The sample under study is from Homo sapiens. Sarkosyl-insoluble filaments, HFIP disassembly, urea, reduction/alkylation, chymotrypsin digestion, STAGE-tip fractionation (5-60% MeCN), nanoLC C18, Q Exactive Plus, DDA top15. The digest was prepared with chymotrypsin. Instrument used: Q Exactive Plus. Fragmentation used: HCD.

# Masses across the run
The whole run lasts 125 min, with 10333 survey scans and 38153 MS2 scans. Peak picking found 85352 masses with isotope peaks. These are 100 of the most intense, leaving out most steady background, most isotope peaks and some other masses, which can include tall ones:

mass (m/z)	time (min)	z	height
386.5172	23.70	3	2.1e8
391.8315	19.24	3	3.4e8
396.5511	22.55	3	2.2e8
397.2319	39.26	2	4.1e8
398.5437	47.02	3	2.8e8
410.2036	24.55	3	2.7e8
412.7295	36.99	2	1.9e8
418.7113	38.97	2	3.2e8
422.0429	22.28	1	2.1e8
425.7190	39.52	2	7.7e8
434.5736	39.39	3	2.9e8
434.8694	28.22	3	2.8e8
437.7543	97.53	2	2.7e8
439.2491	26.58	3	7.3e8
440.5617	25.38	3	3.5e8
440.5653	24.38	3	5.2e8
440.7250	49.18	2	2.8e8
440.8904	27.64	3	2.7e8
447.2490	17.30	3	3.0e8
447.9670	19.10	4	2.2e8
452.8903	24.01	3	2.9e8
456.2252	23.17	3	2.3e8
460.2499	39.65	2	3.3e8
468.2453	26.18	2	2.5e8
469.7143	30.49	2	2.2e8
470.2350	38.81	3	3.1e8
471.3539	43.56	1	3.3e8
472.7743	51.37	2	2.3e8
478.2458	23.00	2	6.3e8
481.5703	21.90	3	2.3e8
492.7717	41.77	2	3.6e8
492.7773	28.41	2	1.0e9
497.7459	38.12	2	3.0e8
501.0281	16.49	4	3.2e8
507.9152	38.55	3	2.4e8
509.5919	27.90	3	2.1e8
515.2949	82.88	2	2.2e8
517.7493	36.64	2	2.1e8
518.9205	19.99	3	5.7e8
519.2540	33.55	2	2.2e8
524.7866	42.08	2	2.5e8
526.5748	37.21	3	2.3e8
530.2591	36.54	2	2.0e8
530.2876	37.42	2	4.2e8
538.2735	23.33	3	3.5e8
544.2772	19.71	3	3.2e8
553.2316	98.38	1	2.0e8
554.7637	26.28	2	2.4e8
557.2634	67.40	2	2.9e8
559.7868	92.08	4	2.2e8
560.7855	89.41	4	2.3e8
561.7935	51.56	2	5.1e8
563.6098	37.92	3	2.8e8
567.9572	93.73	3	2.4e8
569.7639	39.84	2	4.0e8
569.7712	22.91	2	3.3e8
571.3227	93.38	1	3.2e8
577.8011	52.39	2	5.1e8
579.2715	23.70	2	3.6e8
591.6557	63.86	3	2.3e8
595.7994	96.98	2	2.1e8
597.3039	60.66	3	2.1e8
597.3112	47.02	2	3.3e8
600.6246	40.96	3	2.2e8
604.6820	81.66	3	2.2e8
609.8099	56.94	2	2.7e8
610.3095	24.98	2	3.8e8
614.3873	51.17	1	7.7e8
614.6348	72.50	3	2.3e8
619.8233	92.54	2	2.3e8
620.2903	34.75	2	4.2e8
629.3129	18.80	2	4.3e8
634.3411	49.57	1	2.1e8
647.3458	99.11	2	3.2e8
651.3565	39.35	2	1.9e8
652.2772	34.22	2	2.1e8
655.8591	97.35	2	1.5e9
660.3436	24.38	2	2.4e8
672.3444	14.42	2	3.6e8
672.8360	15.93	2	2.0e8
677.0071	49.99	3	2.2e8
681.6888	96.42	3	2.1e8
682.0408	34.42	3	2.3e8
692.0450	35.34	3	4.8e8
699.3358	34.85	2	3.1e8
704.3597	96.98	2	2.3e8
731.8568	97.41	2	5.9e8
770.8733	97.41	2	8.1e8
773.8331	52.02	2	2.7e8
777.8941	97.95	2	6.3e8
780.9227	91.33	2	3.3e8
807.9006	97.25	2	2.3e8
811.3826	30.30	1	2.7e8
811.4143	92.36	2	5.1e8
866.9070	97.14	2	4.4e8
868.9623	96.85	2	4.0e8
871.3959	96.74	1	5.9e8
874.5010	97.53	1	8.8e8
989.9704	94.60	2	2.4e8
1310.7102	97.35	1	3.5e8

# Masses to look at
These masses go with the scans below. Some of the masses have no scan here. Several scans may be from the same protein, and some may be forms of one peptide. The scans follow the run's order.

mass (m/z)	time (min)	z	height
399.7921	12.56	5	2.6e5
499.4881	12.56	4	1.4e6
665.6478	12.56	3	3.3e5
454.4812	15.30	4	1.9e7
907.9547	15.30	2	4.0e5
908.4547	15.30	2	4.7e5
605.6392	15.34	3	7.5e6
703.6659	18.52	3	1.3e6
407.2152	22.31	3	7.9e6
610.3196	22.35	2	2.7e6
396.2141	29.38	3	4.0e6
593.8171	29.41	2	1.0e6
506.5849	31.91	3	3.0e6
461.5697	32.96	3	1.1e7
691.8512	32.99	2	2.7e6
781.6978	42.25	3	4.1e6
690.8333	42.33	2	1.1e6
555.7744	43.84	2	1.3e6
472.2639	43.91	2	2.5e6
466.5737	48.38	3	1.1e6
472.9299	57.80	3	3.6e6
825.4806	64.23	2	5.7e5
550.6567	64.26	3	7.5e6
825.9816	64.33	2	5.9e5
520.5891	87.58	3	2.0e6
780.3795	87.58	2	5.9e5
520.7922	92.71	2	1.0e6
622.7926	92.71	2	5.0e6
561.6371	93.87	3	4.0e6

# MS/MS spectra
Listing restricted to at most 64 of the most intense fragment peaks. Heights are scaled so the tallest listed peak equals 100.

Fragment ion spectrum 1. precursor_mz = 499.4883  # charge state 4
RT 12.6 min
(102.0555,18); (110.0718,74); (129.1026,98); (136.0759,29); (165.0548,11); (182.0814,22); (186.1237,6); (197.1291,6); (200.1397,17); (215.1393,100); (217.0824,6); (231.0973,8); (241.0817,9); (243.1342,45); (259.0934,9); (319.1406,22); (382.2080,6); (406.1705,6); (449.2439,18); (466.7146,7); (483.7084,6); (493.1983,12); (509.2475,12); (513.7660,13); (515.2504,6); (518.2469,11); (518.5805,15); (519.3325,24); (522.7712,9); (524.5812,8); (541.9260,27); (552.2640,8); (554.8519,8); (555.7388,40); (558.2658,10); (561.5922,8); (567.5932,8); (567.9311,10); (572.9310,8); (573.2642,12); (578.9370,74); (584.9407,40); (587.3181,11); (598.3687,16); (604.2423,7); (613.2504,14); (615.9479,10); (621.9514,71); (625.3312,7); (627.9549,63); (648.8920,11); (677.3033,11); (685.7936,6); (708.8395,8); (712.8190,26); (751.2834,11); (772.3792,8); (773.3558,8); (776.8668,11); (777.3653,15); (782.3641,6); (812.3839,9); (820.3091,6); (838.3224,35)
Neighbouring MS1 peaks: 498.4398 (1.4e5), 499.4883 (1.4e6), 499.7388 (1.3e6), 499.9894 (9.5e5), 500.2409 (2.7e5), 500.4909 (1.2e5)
Top hit: LEEAKAKDSGKSEESSHY, probability 99%
Identified fragments:
  182.0814 y1
  319.1406 y2
  406.1705 y3
  751.2834 y6
  838.3224 y7
  483.7084 y8^2
  555.7388 y10^2
  613.2504 y11^2
  677.3033 y12^2
  712.8190 y13^2
  776.8668 y14^2
  518.2469 y14^3
  812.3839 y15^2
  541.9260 y15^3
  584.9407 y16^3
  627.9549 y17^3
  243.1342 b2
  604.2423 y5-H2O
  820.3091 y7-H2O
  215.1393 a2
  186.1237 int(GK)
  200.1397 int(AK)
  217.0824 int(SE)
  231.0973 int(EE-CO)
  241.0817 int(EE-H2O)
  259.0934 int(EE)
  102.0555 Imm-E
  110.0718 Imm-H
  136.0759 Imm-Y
  518.5805 y14^3 iso1
  777.3653 y14^2 iso1

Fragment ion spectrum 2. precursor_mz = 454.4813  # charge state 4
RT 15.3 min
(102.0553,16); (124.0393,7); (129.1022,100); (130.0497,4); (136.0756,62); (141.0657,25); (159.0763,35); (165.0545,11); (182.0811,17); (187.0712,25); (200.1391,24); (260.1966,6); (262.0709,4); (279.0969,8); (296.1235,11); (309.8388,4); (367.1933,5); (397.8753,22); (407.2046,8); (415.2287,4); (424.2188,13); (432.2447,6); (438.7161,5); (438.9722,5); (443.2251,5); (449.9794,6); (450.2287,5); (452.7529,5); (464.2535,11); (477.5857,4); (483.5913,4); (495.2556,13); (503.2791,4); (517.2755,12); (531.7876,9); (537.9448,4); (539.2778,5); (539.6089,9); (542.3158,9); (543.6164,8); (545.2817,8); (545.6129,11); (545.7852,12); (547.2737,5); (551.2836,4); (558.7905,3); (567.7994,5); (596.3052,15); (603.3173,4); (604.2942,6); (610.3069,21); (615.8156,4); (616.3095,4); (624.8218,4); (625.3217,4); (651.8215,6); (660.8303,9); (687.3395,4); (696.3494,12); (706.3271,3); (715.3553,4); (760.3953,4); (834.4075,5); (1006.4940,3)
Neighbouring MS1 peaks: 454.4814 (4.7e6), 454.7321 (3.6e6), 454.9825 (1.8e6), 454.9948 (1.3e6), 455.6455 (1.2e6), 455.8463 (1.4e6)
Top hit: GEAKKAARDYETAKNY, probability 99%
Identified fragments:
  182.0811 y1
  296.1235 y2
  424.2188 y3
  495.2556 y4
  596.3052 y5
  715.3553 y12^2
  543.6164 y14^3
  187.0712 b2
  464.2535 b9^2
  309.8388 b9^3
  545.7852 b10^2
  610.3069 b11^2
  407.2046 b11^3
  660.8303 b12^2
  696.3494 b13^2
  760.3953 b14^2
  545.2817 b15^3
  279.0969 y2-NH3
  651.8215 b12-H2O^2
  687.3395 b13-H2O^2
  159.0763 a2
  449.9794 parent-H2O^4
  450.2287 parent-NH3^4
  200.1391 int(AK)
  415.2287 int(TAKN)
  102.0553 Imm-E
  136.0756 Imm-Y
  545.6129 b15^3 iso1

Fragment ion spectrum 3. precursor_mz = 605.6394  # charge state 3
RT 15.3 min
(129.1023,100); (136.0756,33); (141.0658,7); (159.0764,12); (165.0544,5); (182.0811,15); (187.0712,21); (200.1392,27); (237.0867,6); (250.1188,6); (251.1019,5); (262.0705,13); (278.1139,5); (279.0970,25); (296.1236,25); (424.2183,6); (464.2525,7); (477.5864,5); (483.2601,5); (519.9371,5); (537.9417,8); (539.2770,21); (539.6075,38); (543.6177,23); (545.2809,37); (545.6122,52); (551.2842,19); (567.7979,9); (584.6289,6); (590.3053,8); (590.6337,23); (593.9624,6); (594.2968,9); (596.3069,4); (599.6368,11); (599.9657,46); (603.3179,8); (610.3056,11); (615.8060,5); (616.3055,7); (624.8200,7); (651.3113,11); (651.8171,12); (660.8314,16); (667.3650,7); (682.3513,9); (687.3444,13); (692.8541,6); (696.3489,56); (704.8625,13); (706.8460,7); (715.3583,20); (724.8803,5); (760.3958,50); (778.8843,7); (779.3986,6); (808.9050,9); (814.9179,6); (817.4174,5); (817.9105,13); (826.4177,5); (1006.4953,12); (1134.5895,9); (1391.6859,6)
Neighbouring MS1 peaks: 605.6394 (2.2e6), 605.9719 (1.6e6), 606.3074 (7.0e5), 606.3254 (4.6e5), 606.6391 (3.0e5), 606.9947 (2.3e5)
The same neutral mass as scan 2, in a different charge state and at about the same time. Shared peaks include that scan's b13^2, b14^2, y1, y2, y3, y5, y12^2 and y14^3.
Top hit: GEAKKAARDYETAKNY, probability 99%
Identified fragments:
  182.0811 y1
  296.1236 y2
  424.2183 y3
  596.3069 y5
  651.3113 y11^2
  715.3583 y12^2
  779.3986 y13^2
  519.9371 y13^3
  814.9179 y14^2
  543.6177 y14^3
  187.0712 b2
  464.2525 b9^2
  610.3056 b11^2
  660.8314 b12^2
  1391.6859 b13
  696.3489 b13^2
  760.3958 b14^2
  817.4174 b15^2
  278.1139 y2-H2O
  279.0970 y2-NH3
  706.8460 y12-NH3^2
  687.3444 b13-H2O^2
  808.9050 b15-NH3^2
  159.0764 a2
  599.6368 parent-H2O^3
  599.9657 parent-NH3^3
  200.1392 int(AK)
  136.0756 Imm-Y
  651.8171 y11^2 iso1

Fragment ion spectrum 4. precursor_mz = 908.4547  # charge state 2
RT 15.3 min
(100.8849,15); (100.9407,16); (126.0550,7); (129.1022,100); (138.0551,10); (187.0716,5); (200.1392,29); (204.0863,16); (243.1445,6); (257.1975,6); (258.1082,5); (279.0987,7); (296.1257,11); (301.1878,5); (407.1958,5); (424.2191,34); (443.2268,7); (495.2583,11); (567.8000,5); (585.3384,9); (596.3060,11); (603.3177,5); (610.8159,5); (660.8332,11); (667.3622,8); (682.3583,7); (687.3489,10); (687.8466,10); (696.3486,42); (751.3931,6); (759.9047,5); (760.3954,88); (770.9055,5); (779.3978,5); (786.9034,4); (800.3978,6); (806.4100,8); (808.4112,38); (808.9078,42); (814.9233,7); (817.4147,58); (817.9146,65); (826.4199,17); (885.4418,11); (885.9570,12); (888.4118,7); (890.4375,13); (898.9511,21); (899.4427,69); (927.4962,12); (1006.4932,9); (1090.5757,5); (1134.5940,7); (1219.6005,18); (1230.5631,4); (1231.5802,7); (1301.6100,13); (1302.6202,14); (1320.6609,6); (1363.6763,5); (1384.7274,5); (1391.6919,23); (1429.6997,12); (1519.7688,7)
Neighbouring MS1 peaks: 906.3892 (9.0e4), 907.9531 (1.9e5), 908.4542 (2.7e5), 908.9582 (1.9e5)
Top hit: GEAKKAARDYETAKNY as its M+1 isotope, probability 99%
Identified fragments:
  296.1257 y2
  424.2191 y3
  495.2583 y4
  596.3060 y5
  888.4118 y7
  1230.5631 y10
  1301.6100 y11
  1429.6997 y12
  779.3978 y13^2
  814.9233 y14^2
  187.0716 b2
  258.1082 b3
  585.3384 b6
  927.4962 b9
  1090.5757 b10
  1219.6005 b11
  1320.6609 b12
  660.8332 b12^2
  1391.6919 b13
  696.3486 b13^2
  1519.7688 b14
  760.3954 b14^2
  817.4147 b15^2
  279.0987 y2-NH3
  407.1958 y3-NH3
  770.9055 y13-NH3^2
  806.4100 y14-NH3^2
  1302.6202 b12-H2O
  687.3489 b13-H2O^2
  687.8466 b13-NH3^2
  751.3931 b14-H2O^2
  808.4112 b15-H2O^2
  808.9078 b15-NH3^2
  898.9511 parent-H2O^2
  899.4427 parent-NH3^2
  200.1392 int(AK)
  243.1445 int(KN)
  257.1975 int(KK)
  301.1878 int(TAK)
  817.9146 b15^2 iso1

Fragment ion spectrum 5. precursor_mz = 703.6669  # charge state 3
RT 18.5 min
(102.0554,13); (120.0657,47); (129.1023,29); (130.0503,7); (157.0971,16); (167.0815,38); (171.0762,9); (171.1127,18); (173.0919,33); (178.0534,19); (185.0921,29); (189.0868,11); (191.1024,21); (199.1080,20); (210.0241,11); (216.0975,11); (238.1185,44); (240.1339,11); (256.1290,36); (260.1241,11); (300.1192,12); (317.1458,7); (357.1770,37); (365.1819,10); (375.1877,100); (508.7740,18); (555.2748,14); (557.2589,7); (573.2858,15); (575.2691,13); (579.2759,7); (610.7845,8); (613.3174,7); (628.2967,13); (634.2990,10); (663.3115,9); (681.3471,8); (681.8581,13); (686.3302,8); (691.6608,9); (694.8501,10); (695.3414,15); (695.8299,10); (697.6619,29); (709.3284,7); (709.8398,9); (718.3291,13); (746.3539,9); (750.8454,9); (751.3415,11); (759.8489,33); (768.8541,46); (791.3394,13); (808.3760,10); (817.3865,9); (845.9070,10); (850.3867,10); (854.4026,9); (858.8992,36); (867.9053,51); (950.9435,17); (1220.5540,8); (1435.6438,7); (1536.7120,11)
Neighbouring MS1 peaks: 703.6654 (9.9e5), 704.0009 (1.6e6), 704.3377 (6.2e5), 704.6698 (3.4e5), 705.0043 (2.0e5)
Top hit: STEKESEKTAESQTPTPSAT, probability 99%
Identified fragments:
  120.0657 y1
  191.1024 y2
  375.1877 y4
  573.2858 y6
  189.0868 b2
  575.2691 b5
  791.3394 b7
  1220.5540 b11
  610.7845 b11^2
  1435.6438 b13
  718.3291 b13^2
  1536.7120 b14
  768.8541 b14^2
  817.3865 b15^2
  867.9053 b16^2
  102.0554 y1-H2O
  173.0919 y2-H2O
  260.1241 y3-H2O
  357.1770 y4-H2O
  555.2748 y6-H2O
  171.0762 b2-H2O
  300.1192 b3-H2O
  557.2589 b5-H2O
  709.3284 b13-H2O^2
  759.8489 b14-H2O^2
  808.3760 b15-H2O^2
  858.8992 b16-H2O^2
  950.9435 b18-H2O^2
  697.6619 parent-H2O^3
  157.0971 int(PS-CO)
  167.0815 int(PS-H2O)
  171.1127 int(TP-CO)
  185.0921 int(PS)
  199.1080 int(TP)
  216.0975 int(SQ)
  238.1185 int(PSA-H2O)
  256.1290 int(PSA)
  317.1458 int(SQT)

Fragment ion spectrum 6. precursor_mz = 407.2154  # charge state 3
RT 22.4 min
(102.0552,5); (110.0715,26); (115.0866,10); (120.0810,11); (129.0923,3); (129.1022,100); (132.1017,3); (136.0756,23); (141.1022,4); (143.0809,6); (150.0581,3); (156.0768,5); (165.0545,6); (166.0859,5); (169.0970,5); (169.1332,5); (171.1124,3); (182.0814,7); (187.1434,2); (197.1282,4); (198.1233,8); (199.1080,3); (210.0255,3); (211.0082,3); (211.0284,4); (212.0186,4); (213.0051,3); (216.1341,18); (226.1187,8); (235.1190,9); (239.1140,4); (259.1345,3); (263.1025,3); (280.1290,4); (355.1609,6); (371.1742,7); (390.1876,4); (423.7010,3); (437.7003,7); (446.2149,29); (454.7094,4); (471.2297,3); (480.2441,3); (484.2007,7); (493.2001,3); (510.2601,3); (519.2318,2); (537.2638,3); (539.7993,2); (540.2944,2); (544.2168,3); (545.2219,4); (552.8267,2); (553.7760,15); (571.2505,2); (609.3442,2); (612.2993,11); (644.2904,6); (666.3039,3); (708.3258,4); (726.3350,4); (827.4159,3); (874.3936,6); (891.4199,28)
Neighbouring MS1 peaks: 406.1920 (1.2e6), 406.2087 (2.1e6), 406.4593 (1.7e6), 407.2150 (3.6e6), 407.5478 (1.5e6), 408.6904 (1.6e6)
Top hit: ISKPQEEKNF, probability 99%
Identified fragments:
  166.0859 y1
  280.1290 y2
  537.2638 y4
  666.3039 y5
  891.4199 y7
  446.2149 y7^2
  510.2601 y8^2
  553.7760 y9^2
  263.1025 y2-NH3
  874.3936 y7-NH3
  437.7003 y7-NH3^2
  355.1609 int(PQE)
  484.2007 int(PQEE)
  612.2993 int(PQEEK)
  726.3350 int(PQEEKN)
  102.0552 Imm-E
  120.0810 Imm-F

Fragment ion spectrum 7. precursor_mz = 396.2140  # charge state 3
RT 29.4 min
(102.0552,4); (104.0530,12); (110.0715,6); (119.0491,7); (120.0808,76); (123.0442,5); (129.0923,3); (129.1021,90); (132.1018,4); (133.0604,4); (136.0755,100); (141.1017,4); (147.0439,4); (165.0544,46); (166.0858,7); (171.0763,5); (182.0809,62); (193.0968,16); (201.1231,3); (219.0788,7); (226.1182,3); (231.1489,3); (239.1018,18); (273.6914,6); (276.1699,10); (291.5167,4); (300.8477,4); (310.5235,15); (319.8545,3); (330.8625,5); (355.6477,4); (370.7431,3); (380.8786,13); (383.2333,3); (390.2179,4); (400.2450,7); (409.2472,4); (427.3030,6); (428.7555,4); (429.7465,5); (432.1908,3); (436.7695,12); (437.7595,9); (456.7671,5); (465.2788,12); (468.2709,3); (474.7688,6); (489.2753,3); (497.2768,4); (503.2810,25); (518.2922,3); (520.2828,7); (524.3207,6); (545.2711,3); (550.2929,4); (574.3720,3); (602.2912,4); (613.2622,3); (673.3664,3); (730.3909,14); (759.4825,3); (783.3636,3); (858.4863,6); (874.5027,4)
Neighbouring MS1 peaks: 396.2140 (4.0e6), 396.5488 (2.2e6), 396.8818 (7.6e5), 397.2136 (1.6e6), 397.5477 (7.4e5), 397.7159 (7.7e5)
Top hit: FKKGLKDMGY, probability 99%
Identified fragments:
  182.0809 y1
  239.1018 y2
  613.2622 y5
  783.3636 y7
  520.2828 y9^2
  276.1699 b2
  231.1489 b4^2
  574.3720 b5
  409.2472 b7^2
  474.7688 b8^2
  503.2810 b9^2
  400.2450 b7-H2O^2
  427.3030 int(KKGL)
  432.1908 int(KDMG)
  104.0530 Imm-M
  120.0808 Imm-F
  136.0755 Imm-Y

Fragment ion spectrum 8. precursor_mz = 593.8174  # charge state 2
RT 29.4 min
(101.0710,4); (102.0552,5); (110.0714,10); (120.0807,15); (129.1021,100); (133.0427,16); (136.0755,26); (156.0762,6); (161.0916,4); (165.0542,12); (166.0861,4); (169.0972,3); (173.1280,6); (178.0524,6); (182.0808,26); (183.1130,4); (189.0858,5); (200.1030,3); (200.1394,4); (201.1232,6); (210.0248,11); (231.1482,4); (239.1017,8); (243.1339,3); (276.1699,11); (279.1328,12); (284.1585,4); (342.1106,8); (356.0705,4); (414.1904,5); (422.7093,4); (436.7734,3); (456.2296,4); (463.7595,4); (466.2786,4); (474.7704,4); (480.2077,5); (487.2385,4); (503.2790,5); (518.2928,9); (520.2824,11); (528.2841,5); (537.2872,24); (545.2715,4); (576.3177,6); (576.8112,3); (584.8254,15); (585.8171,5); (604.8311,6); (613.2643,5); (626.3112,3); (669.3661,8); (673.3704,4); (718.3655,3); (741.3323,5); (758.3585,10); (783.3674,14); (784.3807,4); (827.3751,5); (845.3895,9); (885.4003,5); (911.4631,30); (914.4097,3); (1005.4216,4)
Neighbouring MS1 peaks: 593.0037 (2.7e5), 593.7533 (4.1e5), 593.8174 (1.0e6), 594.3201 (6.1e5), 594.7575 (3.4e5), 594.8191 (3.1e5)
The same neutral mass as scan 7, in a different charge state and at about the same time. The peaks in common include scan 7's b2, b8^2, b9^2, y1, y2, y5, y7 and y9^2.
Top hit: FKKGLKDMGY, probability 99%
Identified fragments:
  182.0808 y1
  239.1017 y2
  613.2643 y5
  783.3674 y7
  911.4631 y8
  520.2824 y9^2
  276.1699 b2
  474.7704 b8^2
  503.2790 b9^2
  120.0807 Imm-F
  136.0755 Imm-Y

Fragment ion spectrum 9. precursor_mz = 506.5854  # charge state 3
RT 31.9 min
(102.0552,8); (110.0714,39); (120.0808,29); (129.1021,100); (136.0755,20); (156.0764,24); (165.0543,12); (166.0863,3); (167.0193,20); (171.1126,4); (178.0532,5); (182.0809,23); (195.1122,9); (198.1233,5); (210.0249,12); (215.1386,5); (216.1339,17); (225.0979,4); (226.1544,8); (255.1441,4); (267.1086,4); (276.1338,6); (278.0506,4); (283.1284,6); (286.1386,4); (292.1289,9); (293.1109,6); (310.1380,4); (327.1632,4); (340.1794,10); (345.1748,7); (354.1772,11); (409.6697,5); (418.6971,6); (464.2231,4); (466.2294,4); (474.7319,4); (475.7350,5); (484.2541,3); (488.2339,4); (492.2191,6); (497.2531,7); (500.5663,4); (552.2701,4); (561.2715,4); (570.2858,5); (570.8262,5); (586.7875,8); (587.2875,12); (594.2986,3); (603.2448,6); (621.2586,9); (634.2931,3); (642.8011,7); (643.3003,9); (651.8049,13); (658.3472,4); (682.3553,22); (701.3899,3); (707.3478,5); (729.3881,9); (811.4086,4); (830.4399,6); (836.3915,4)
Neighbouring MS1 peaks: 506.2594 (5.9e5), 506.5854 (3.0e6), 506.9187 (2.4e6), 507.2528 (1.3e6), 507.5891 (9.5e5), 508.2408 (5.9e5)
Top hit: SKEGPAHEPKFQY, probability 99%
Identified fragments:
  182.0809 y1
  310.1380 y2
  682.3553 y5
  811.4086 y6
  474.7319 y7^2
  587.2875 y10^2
  651.8049 y11^2
  216.1339 b2
  345.1748 b3
  570.2858 b6
  707.3478 b7
  354.1772 b7^2
  836.3915 b8
  418.6971 b8^2
  292.1289 y2-H2O
  293.1109 y2-NH3
  642.8011 y11-H2O^2
  643.3003 y11-NH3^2
  198.1233 b2-H2O
  327.1632 b3-H2O
  552.2701 b6-H2O
  226.1544 int(PK)
  267.1086 int(HE)
  276.1338 int(FQ)
  102.0552 Imm-E
  110.0714 Imm-H
  120.0808 Imm-F
  136.0755 Imm-Y

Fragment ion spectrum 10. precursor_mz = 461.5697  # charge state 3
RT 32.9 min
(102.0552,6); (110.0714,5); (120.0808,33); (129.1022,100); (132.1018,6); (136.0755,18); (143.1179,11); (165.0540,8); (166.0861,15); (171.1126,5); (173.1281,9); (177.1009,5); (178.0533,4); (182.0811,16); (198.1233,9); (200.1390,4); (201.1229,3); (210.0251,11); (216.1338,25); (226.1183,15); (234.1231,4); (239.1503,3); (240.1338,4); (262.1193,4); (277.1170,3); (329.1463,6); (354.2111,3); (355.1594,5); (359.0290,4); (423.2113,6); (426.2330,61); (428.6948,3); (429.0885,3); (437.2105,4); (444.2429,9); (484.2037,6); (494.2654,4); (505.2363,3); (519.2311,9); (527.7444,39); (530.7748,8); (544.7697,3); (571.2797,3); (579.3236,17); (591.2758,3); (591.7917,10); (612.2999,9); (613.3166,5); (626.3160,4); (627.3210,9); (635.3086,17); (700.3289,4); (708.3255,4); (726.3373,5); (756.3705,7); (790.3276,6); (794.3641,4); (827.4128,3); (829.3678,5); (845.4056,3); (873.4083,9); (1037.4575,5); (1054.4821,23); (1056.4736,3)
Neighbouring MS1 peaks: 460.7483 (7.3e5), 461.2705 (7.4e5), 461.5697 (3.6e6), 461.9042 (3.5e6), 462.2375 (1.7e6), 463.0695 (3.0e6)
Relative to scan 6, this peptide measures about 163.06 Da heavier. Shifted by that mass, divided by the ion's charge: scan 6's y1 to 329.1463 (y2 here), y4 to 700.3289 (y5 here), y5 to 829.3678 (y6 here), y7 to 1054.4821 (y8 here), y7^2 to 527.7444 (y8^2 here).
Top hit: ISKPQEEKNFY, probability 99%
Identified fragments:
  182.0811 y1
  329.1463 y2
  700.3289 y5
  829.3678 y6
  1054.4821 y8
  527.7444 y8^2
  591.7917 y9^2
  635.3086 y10^2
  201.1229 b2
  1037.4575 y8-NH3
  519.2311 y8-NH3^2
  173.1281 a2
  354.2111 int(KPQ)
  355.1594 int(PQE)
  484.2037 int(PQEE)
  612.2999 int(PQEEK)
  726.3373 int(PQEEKN)
  102.0552 Imm-E
  120.0808 Imm-F
  136.0755 Imm-Y

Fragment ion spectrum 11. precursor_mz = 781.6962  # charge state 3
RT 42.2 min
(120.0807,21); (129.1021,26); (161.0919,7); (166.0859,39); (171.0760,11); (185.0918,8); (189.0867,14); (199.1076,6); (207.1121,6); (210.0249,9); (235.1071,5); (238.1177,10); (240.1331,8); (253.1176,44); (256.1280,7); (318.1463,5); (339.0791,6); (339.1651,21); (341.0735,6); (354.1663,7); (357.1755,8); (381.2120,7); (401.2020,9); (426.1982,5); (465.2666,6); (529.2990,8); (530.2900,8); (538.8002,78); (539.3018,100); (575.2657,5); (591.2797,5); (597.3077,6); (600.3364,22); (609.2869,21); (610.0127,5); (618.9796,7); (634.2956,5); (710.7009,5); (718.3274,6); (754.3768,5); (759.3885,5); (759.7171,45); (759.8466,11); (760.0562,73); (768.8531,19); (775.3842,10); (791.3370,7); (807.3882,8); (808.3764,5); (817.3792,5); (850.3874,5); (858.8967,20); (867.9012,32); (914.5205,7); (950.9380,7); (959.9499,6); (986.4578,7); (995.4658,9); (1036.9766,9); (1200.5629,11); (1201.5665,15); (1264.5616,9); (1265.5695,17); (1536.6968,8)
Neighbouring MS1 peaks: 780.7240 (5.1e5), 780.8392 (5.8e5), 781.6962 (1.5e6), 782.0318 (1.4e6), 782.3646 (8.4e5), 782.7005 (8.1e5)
Relative to scan 5, the neutral mass is about 234.09 Da heavier. Recurring here: that scan's b2, b5, b7, b13^2, b14, b14^2, b15^2 and b16^2. Shifted by that mass: that scan's y4 to 609.2869 (y6 here), y6 to 807.3882 (y8 here).
Top hit: STEKESEKTAESQTPTPSATSF, probability 99%
Identified fragments:
  166.0859 y1
  253.1176 y2
  354.1663 y3
  609.2869 y6
  807.3882 y8
  189.0867 b2
  575.2657 b5
  791.3370 b7
  718.3274 b13^2
  1536.6968 b14
  768.8531 b14^2
  817.3792 b15^2
  867.9012 b16^2
  959.9499 b18^2
  995.4658 b19^2
  235.1071 y2-H2O
  591.2797 y6-H2O
  171.0760 b2-H2O
  759.8466 b14-H2O^2
  808.3764 b15-H2O^2
  858.8967 b16-H2O^2
  950.9380 b18-H2O^2
  986.4578 b19-H2O^2
  1036.9766 b20-H2O^2
  161.0919 a2
  238.1177 int(PSA-H2O)
  256.1280 int(PSA)
  357.1755 int(TPSA)
  120.0807 Imm-F

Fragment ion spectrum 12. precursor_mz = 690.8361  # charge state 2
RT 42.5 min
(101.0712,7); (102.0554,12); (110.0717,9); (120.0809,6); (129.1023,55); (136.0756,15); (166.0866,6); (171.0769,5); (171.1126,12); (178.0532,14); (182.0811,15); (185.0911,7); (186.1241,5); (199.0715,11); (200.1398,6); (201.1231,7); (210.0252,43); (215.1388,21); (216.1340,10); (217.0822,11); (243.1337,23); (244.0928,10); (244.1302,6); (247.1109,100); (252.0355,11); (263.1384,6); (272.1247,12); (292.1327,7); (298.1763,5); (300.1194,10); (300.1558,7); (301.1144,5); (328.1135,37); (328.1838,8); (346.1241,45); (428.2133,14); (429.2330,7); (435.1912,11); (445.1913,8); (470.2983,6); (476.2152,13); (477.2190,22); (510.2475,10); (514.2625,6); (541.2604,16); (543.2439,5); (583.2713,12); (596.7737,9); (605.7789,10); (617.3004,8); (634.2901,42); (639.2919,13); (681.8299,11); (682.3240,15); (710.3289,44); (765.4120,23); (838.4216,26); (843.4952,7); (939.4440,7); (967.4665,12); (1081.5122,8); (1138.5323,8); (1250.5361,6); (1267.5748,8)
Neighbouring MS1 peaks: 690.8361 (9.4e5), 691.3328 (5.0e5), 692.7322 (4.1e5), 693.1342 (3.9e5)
Top hit: IGENEKAERMGF, probability 90%
Identified fragments:
  166.0866 y1
  510.2475 y4
  639.2919 y5
  710.3289 y6
  838.4216 y7
  967.4665 y8
  1081.5122 y9
  541.2604 y9^2
  605.7789 y10^2
  1267.5748 y11
  634.2901 y11^2
  171.1126 b2
  300.1558 b3
  543.2439 b5
  514.2625 b9^2
  596.7737 y10-H2O^2
  1250.5361 y11-NH3
  681.8299 parent-H2O^2
  682.3240 parent-NH3^2
  301.1144 int(GEN)
  102.0554 Imm-E
  120.0809 Imm-F

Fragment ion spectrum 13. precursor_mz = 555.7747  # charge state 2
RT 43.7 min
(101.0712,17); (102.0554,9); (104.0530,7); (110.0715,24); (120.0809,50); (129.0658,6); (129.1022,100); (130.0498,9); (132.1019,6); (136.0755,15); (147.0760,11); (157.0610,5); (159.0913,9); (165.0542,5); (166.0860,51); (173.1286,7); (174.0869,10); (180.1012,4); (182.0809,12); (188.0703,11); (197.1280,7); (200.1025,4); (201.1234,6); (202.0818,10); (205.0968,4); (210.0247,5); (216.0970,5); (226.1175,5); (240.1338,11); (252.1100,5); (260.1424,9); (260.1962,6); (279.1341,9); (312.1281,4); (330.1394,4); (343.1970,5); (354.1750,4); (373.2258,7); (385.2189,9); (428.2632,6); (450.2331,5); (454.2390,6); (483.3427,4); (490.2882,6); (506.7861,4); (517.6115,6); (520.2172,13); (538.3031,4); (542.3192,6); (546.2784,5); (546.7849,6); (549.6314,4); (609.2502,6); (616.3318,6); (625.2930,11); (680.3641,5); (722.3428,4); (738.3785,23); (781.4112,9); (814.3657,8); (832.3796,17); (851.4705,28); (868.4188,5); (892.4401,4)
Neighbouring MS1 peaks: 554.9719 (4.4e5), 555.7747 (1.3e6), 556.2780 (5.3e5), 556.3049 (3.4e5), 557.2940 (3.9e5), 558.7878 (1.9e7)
Top hit: NSQTAKDSIF, probability 99%
Identified fragments:
  166.0860 y1
  680.3641 y6
  781.4112 y7
  202.0818 b2
  330.1394 b3
  832.3796 b8
  892.4401 y8-NH3
  312.1281 b3-H2O
  814.3657 b8-H2O
  174.0869 a2
  101.0712 Imm-Q
  120.0809 Imm-F

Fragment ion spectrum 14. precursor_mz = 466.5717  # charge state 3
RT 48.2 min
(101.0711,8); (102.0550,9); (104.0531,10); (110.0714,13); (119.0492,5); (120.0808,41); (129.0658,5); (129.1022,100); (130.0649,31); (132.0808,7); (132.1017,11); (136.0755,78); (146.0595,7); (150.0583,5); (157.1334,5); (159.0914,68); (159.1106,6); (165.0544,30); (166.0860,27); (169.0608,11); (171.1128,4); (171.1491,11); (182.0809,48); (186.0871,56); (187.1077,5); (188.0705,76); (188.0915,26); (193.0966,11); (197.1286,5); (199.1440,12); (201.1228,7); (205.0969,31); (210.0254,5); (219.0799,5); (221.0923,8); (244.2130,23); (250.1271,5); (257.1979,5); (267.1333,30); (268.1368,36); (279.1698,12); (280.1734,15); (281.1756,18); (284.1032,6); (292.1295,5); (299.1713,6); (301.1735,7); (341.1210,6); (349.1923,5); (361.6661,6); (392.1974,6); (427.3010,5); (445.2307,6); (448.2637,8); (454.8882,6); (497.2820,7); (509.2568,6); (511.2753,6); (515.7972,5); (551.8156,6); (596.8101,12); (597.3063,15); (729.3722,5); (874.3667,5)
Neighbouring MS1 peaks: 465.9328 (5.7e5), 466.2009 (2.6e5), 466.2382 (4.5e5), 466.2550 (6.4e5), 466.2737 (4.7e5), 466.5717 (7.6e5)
Top hit: KKGLKDMGYGNW as its M+1 isotope, probability 70%
Identified fragments:
  205.0969 y1
  257.1979 b2
  129.1022 b2^2
  427.3010 b4
  511.2753 b9^2
  596.8101 b11^2
  104.0531 Imm-M
  136.0755 Imm-Y
  159.0914 Imm-W
  597.3063 b11^2 iso1

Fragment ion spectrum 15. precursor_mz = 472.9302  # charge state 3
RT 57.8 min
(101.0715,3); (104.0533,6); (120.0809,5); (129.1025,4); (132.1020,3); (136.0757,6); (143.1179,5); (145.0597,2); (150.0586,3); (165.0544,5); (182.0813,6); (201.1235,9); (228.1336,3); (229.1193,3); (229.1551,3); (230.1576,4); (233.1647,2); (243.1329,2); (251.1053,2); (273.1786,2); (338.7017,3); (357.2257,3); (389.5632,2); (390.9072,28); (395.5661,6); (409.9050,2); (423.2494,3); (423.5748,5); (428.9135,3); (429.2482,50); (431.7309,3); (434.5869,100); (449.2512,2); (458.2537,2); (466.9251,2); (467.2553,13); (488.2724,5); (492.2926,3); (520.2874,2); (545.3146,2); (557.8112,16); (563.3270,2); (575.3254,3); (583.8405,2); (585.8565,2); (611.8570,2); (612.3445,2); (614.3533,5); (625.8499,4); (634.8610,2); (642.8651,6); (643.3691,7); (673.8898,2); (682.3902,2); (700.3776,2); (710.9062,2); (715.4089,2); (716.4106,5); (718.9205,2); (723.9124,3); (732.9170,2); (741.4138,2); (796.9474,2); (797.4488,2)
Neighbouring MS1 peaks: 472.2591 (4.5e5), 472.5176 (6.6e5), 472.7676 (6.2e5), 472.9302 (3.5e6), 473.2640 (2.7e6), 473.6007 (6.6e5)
Top hit: DGIRLGERLRTM, probability 99%
Identified fragments:
  150.0586 y1
  251.1053 y2
  520.2874 y4
  338.7017 y5^2
  431.7309 y7^2
  488.2724 y8^2
  434.5869 y11^3
  612.3445 b6
  449.2512 b8^2
  583.8405 b10^2
  557.8112 y9-NH3^2
  614.3533 y10-NH3^2
  642.8651 y11-NH3^2
  575.3254 b10-NH3^2
  625.8499 b11-NH3^2
  145.0597 a2
  466.9251 parent-H2O^3
  467.2553 parent-NH3^3
  104.0533 Imm-M
  643.3691 y11-NH3^2 iso1

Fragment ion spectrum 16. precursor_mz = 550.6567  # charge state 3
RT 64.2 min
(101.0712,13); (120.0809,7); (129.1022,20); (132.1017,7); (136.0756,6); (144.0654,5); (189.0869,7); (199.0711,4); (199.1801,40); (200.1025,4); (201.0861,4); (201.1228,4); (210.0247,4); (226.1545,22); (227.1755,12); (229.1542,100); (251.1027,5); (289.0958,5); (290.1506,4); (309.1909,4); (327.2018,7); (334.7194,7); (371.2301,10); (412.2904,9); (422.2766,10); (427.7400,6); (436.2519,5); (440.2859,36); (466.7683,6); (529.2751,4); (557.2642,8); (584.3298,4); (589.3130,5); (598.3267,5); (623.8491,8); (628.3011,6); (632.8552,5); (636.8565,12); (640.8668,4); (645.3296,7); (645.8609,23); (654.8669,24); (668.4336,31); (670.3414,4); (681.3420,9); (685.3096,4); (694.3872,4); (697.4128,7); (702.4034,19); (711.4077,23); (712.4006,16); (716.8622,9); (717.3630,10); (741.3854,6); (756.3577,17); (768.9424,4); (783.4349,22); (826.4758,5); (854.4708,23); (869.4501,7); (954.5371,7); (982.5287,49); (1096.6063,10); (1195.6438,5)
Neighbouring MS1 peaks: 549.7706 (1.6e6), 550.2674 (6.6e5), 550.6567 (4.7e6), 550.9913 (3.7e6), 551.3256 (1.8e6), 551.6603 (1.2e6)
Top hit: LLSRSPEAQPKTLPL, probability 99%
Identified fragments:
  132.1017 y1
  229.1542 y2
  668.4336 y6
  334.7194 y6^2
  712.4006 y13^2
  768.9424 y14^2
  227.1755 b2
  783.4349 b7
  854.4708 b8
  427.7400 b8^2
  982.5287 b9
  654.8669 b12^2
  711.4077 b13^2
  645.8609 b12-H2O^2
  702.4034 b13-H2O^2
  199.1801 a2
  826.4758 a8
  954.5371 a9
  200.1025 int(AQ)
  201.0861 int(EA)
  201.1228 int(LS)
  226.1545 int(PK)
  309.1909 int(PKT-H2O)
  327.2018 int(PKT)
  440.2859 int(PKTL)
  101.0712 Imm-Q

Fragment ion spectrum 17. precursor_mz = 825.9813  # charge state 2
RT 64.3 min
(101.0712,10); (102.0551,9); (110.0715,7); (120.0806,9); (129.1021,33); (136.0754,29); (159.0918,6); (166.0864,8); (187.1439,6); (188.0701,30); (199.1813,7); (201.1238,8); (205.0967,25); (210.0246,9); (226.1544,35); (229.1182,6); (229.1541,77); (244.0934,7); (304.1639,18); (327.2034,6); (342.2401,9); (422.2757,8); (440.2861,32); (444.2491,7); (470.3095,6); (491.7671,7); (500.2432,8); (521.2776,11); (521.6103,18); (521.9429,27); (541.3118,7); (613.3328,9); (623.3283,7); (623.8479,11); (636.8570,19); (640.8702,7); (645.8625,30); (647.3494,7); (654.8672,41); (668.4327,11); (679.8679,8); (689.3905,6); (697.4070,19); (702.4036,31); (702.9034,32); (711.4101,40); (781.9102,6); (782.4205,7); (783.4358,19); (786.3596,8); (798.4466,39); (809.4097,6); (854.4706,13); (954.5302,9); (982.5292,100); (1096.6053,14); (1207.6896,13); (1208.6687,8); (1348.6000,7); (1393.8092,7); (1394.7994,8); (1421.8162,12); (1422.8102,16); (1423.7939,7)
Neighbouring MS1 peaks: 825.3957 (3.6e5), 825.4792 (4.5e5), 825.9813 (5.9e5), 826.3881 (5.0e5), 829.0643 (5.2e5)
Top hit: LLSRSPEAQPKTLPL as its M+1 isotope, probability 99%
Identified fragments:
  229.1541 y2
  342.2401 y3
  668.4327 y6
  1423.7939 y13
  470.3095 b4
  783.4358 b7
  854.4706 b8
  982.5292 b9
  491.7671 b9^2
  1207.6896 b11
  654.8672 b12^2
  1421.8162 b13
  711.4101 b13^2
  645.8625 b12-H2O^2
  702.4036 b13-H2O^2
  702.9034 b13-NH3^2
  199.1813 a2
  954.5302 a9
  1393.8092 a13
  201.1238 int(LS)
  226.1544 int(PK)
  327.2034 int(PKT)
  440.2861 int(PKTL)
  101.0712 Imm-Q
  102.0551 Imm-E
  1422.8102 b13 iso1

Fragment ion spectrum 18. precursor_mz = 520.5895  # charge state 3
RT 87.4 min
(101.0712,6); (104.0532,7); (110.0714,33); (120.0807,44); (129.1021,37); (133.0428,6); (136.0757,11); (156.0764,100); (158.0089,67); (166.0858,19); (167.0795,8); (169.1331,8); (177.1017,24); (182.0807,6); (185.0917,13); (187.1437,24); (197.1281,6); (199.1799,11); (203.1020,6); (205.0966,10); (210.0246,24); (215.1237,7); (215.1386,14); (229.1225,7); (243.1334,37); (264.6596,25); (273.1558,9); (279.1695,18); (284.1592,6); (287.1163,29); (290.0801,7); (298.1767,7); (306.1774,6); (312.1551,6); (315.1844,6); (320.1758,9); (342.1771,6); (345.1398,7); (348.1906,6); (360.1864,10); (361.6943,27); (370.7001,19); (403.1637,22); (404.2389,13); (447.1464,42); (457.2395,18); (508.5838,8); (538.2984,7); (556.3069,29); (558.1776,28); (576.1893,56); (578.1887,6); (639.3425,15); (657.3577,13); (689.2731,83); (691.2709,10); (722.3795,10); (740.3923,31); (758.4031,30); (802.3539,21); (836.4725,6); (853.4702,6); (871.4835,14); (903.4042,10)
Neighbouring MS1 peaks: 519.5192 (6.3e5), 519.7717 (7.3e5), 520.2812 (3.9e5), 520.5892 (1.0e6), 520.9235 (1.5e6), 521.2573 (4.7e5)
Top hit: SGKSPVTTLLEC(+57.02)MH, probability 99%
Identified fragments:
  156.0764 y1
  287.1163 y2
  447.1464 y3
  576.1893 y4
  689.2731 y5
  345.1398 y5^2
  802.3539 y6
  903.4042 y7
  273.1558 b3
  360.1864 b4
  457.2395 b5
  229.1225 b5^2
  556.3069 b6
  657.3577 b7
  758.4031 b8
  871.4835 b9
  558.1776 y4-H2O
  342.1771 b4-H2O
  538.2984 b6-H2O
  639.3425 b7-H2O
  320.1758 b7-H2O^2
  740.3923 b8-H2O
  370.7001 b8-H2O^2
  853.4702 b9-H2O
  167.0795 int(SP-H2O)
  169.1331 int(PV-CO)
  185.0917 int(SP)
  187.1437 int(TL-CO)
  197.1281 int(PV)
  203.1020 int(TT)
  215.1386 int(TL)
  243.1334 int(LE)
  284.1592 int(SPV)
  290.0801 int(EC(+57.02))
  298.1767 int(PVT)
  403.1637 int(LEC(+57.02))
  104.0532 Imm-M
  110.0714 Imm-H
  133.0428 Imm-C(cam)

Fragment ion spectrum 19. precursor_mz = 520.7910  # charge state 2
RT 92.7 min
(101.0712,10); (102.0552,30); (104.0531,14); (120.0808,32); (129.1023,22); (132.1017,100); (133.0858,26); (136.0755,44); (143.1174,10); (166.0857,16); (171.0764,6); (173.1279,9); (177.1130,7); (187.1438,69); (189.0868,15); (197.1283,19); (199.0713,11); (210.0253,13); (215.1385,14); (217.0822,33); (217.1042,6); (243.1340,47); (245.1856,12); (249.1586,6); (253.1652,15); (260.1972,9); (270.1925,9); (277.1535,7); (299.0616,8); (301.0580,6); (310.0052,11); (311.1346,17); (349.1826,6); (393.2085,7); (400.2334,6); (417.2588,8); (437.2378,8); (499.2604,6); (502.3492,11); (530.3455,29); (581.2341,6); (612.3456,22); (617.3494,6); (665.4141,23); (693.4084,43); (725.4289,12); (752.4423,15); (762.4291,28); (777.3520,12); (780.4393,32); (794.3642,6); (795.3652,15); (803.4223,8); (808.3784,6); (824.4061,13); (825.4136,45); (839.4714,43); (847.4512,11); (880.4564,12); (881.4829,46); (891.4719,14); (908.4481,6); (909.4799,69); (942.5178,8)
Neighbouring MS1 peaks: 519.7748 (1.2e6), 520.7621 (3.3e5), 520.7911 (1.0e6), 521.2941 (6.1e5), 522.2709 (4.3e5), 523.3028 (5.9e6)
Top hit: IRFLYSEL, probability 98%
Identified fragments:
  132.1017 y1
  270.1925 b2
  417.2588 b3
  530.3455 b4
  693.4084 b5
  780.4393 b6
  909.4799 b7
  243.1340 y2-H2O
  253.1652 b2-NH3
  400.2334 b3-NH3
  762.4291 b6-H2O
  891.4719 b7-H2O
  502.3492 a4
  665.4141 a5
  752.4423 a6
  881.4829 a7
  102.0552 Imm-E
  120.0808 Imm-F
  136.0755 Imm-Y

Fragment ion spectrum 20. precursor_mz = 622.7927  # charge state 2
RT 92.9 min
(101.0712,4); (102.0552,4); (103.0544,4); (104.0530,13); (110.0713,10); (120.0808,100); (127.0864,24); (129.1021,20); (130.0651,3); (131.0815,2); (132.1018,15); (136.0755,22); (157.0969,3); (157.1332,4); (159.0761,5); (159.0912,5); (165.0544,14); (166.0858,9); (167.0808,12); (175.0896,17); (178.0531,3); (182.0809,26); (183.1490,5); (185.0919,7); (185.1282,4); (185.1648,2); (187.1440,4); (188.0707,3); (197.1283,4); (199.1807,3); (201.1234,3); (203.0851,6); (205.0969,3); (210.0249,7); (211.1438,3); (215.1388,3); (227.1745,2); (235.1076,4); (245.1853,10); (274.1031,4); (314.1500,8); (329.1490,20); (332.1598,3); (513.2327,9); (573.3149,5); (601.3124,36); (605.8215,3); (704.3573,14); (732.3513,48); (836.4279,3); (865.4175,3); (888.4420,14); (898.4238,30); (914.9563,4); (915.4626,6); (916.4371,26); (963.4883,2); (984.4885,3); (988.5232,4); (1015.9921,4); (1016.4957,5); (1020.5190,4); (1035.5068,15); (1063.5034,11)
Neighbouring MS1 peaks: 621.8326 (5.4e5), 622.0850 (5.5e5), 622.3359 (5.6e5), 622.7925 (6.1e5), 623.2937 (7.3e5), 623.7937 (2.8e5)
Top hit: RAIMEMPSFY, probability 90%
Identified fragments:
  182.0809 y1
  329.1490 y2
  513.2327 y4
  601.3124 b5
  732.3513 b6
  916.4371 b8
  1063.5034 b9
  898.4238 b8-H2O
  573.3149 a5
  704.3573 a6
  888.4420 a8
  1035.5068 a9
  157.0969 int(PS-CO)
  157.1332 int(AI-CO)
  167.0808 int(PS-H2O)
  185.0919 int(PS)
  185.1282 int(AI)
  235.1076 int(SF)
  314.1500 int(PSF-H2O)
  332.1598 int(PSF)
  102.0552 Imm-E
  104.0530 Imm-M
  120.0808 Imm-F
  136.0755 Imm-Y

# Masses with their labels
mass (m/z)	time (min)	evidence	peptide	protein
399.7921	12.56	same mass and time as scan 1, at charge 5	LEEAKAKDSGKSEESSHY	ADAR
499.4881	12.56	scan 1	LEEAKAKDSGKSEESSHY	ADAR
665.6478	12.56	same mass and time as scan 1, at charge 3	LEEAKAKDSGKSEESSHY	ADAR
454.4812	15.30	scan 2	GEAKKAARDYETAKNY	ADAR
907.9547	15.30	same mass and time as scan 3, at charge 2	GEAKKAARDYETAKNY	ADAR
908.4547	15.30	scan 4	GEAKKAARDYETAKNY as its M+1 isotope	ADAR
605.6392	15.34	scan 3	GEAKKAARDYETAKNY	ADAR
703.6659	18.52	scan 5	STEKESEKTAESQTPTPSAT	ADAR
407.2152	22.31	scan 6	ISKPQEEKNF	ADAR
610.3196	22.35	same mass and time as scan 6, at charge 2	ISKPQEEKNF	ADAR
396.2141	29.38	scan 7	FKKGLKDMGY	ADAR
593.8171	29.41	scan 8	FKKGLKDMGY	ADAR
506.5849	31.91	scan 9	SKEGPAHEPKFQY	ADAR
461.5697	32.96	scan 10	ISKPQEEKNFY	ADAR
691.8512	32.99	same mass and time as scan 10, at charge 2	ISKPQEEKNFY	ADAR
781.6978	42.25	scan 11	STEKESEKTAESQTPTPSATSF	ADAR
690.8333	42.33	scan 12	IGENEKAERMGF	ADAR
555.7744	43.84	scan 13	NSQTAKDSIF	ADAR
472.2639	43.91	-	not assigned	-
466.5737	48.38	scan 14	KKGLKDMGYGNW as its M+1 isotope (uncertain)	ADAR, if the peptide is right
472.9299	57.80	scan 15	DGIRLGERLRTM	ADAR
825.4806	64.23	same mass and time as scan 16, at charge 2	LLSRSPEAQPKTLPL	ADAR
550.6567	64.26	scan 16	LLSRSPEAQPKTLPL	ADAR
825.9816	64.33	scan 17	LLSRSPEAQPKTLPL as its M+1 isotope	ADAR
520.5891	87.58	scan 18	SGKSPVTTLLEC(+57.02)MH	ADAR
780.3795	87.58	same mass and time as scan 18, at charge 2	SGKSPVTTLLEC(+57.02)MH	ADAR
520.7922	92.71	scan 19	IRFLYSEL	ADAR
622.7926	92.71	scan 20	RAIMEMPSFY	ADAR
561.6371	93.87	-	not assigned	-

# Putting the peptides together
- Scans 1, 2, 3, 4, 5, 6, 7, 8, 9, 10, 11, 12, 13, 15, 16, 17, 18, 19 and 20: 15 peptides of Double-stranded RNA-specific adenosine deaminase (ADAR, P55265). These scans cover residues 474-483, 570-609, 611-624, 636-648, 793-804, 821-835, 920-927, 931-940, 1023-1034, 1183-1208 and 1212-1222 of its 1226 residues. Scan 14 may belong here too.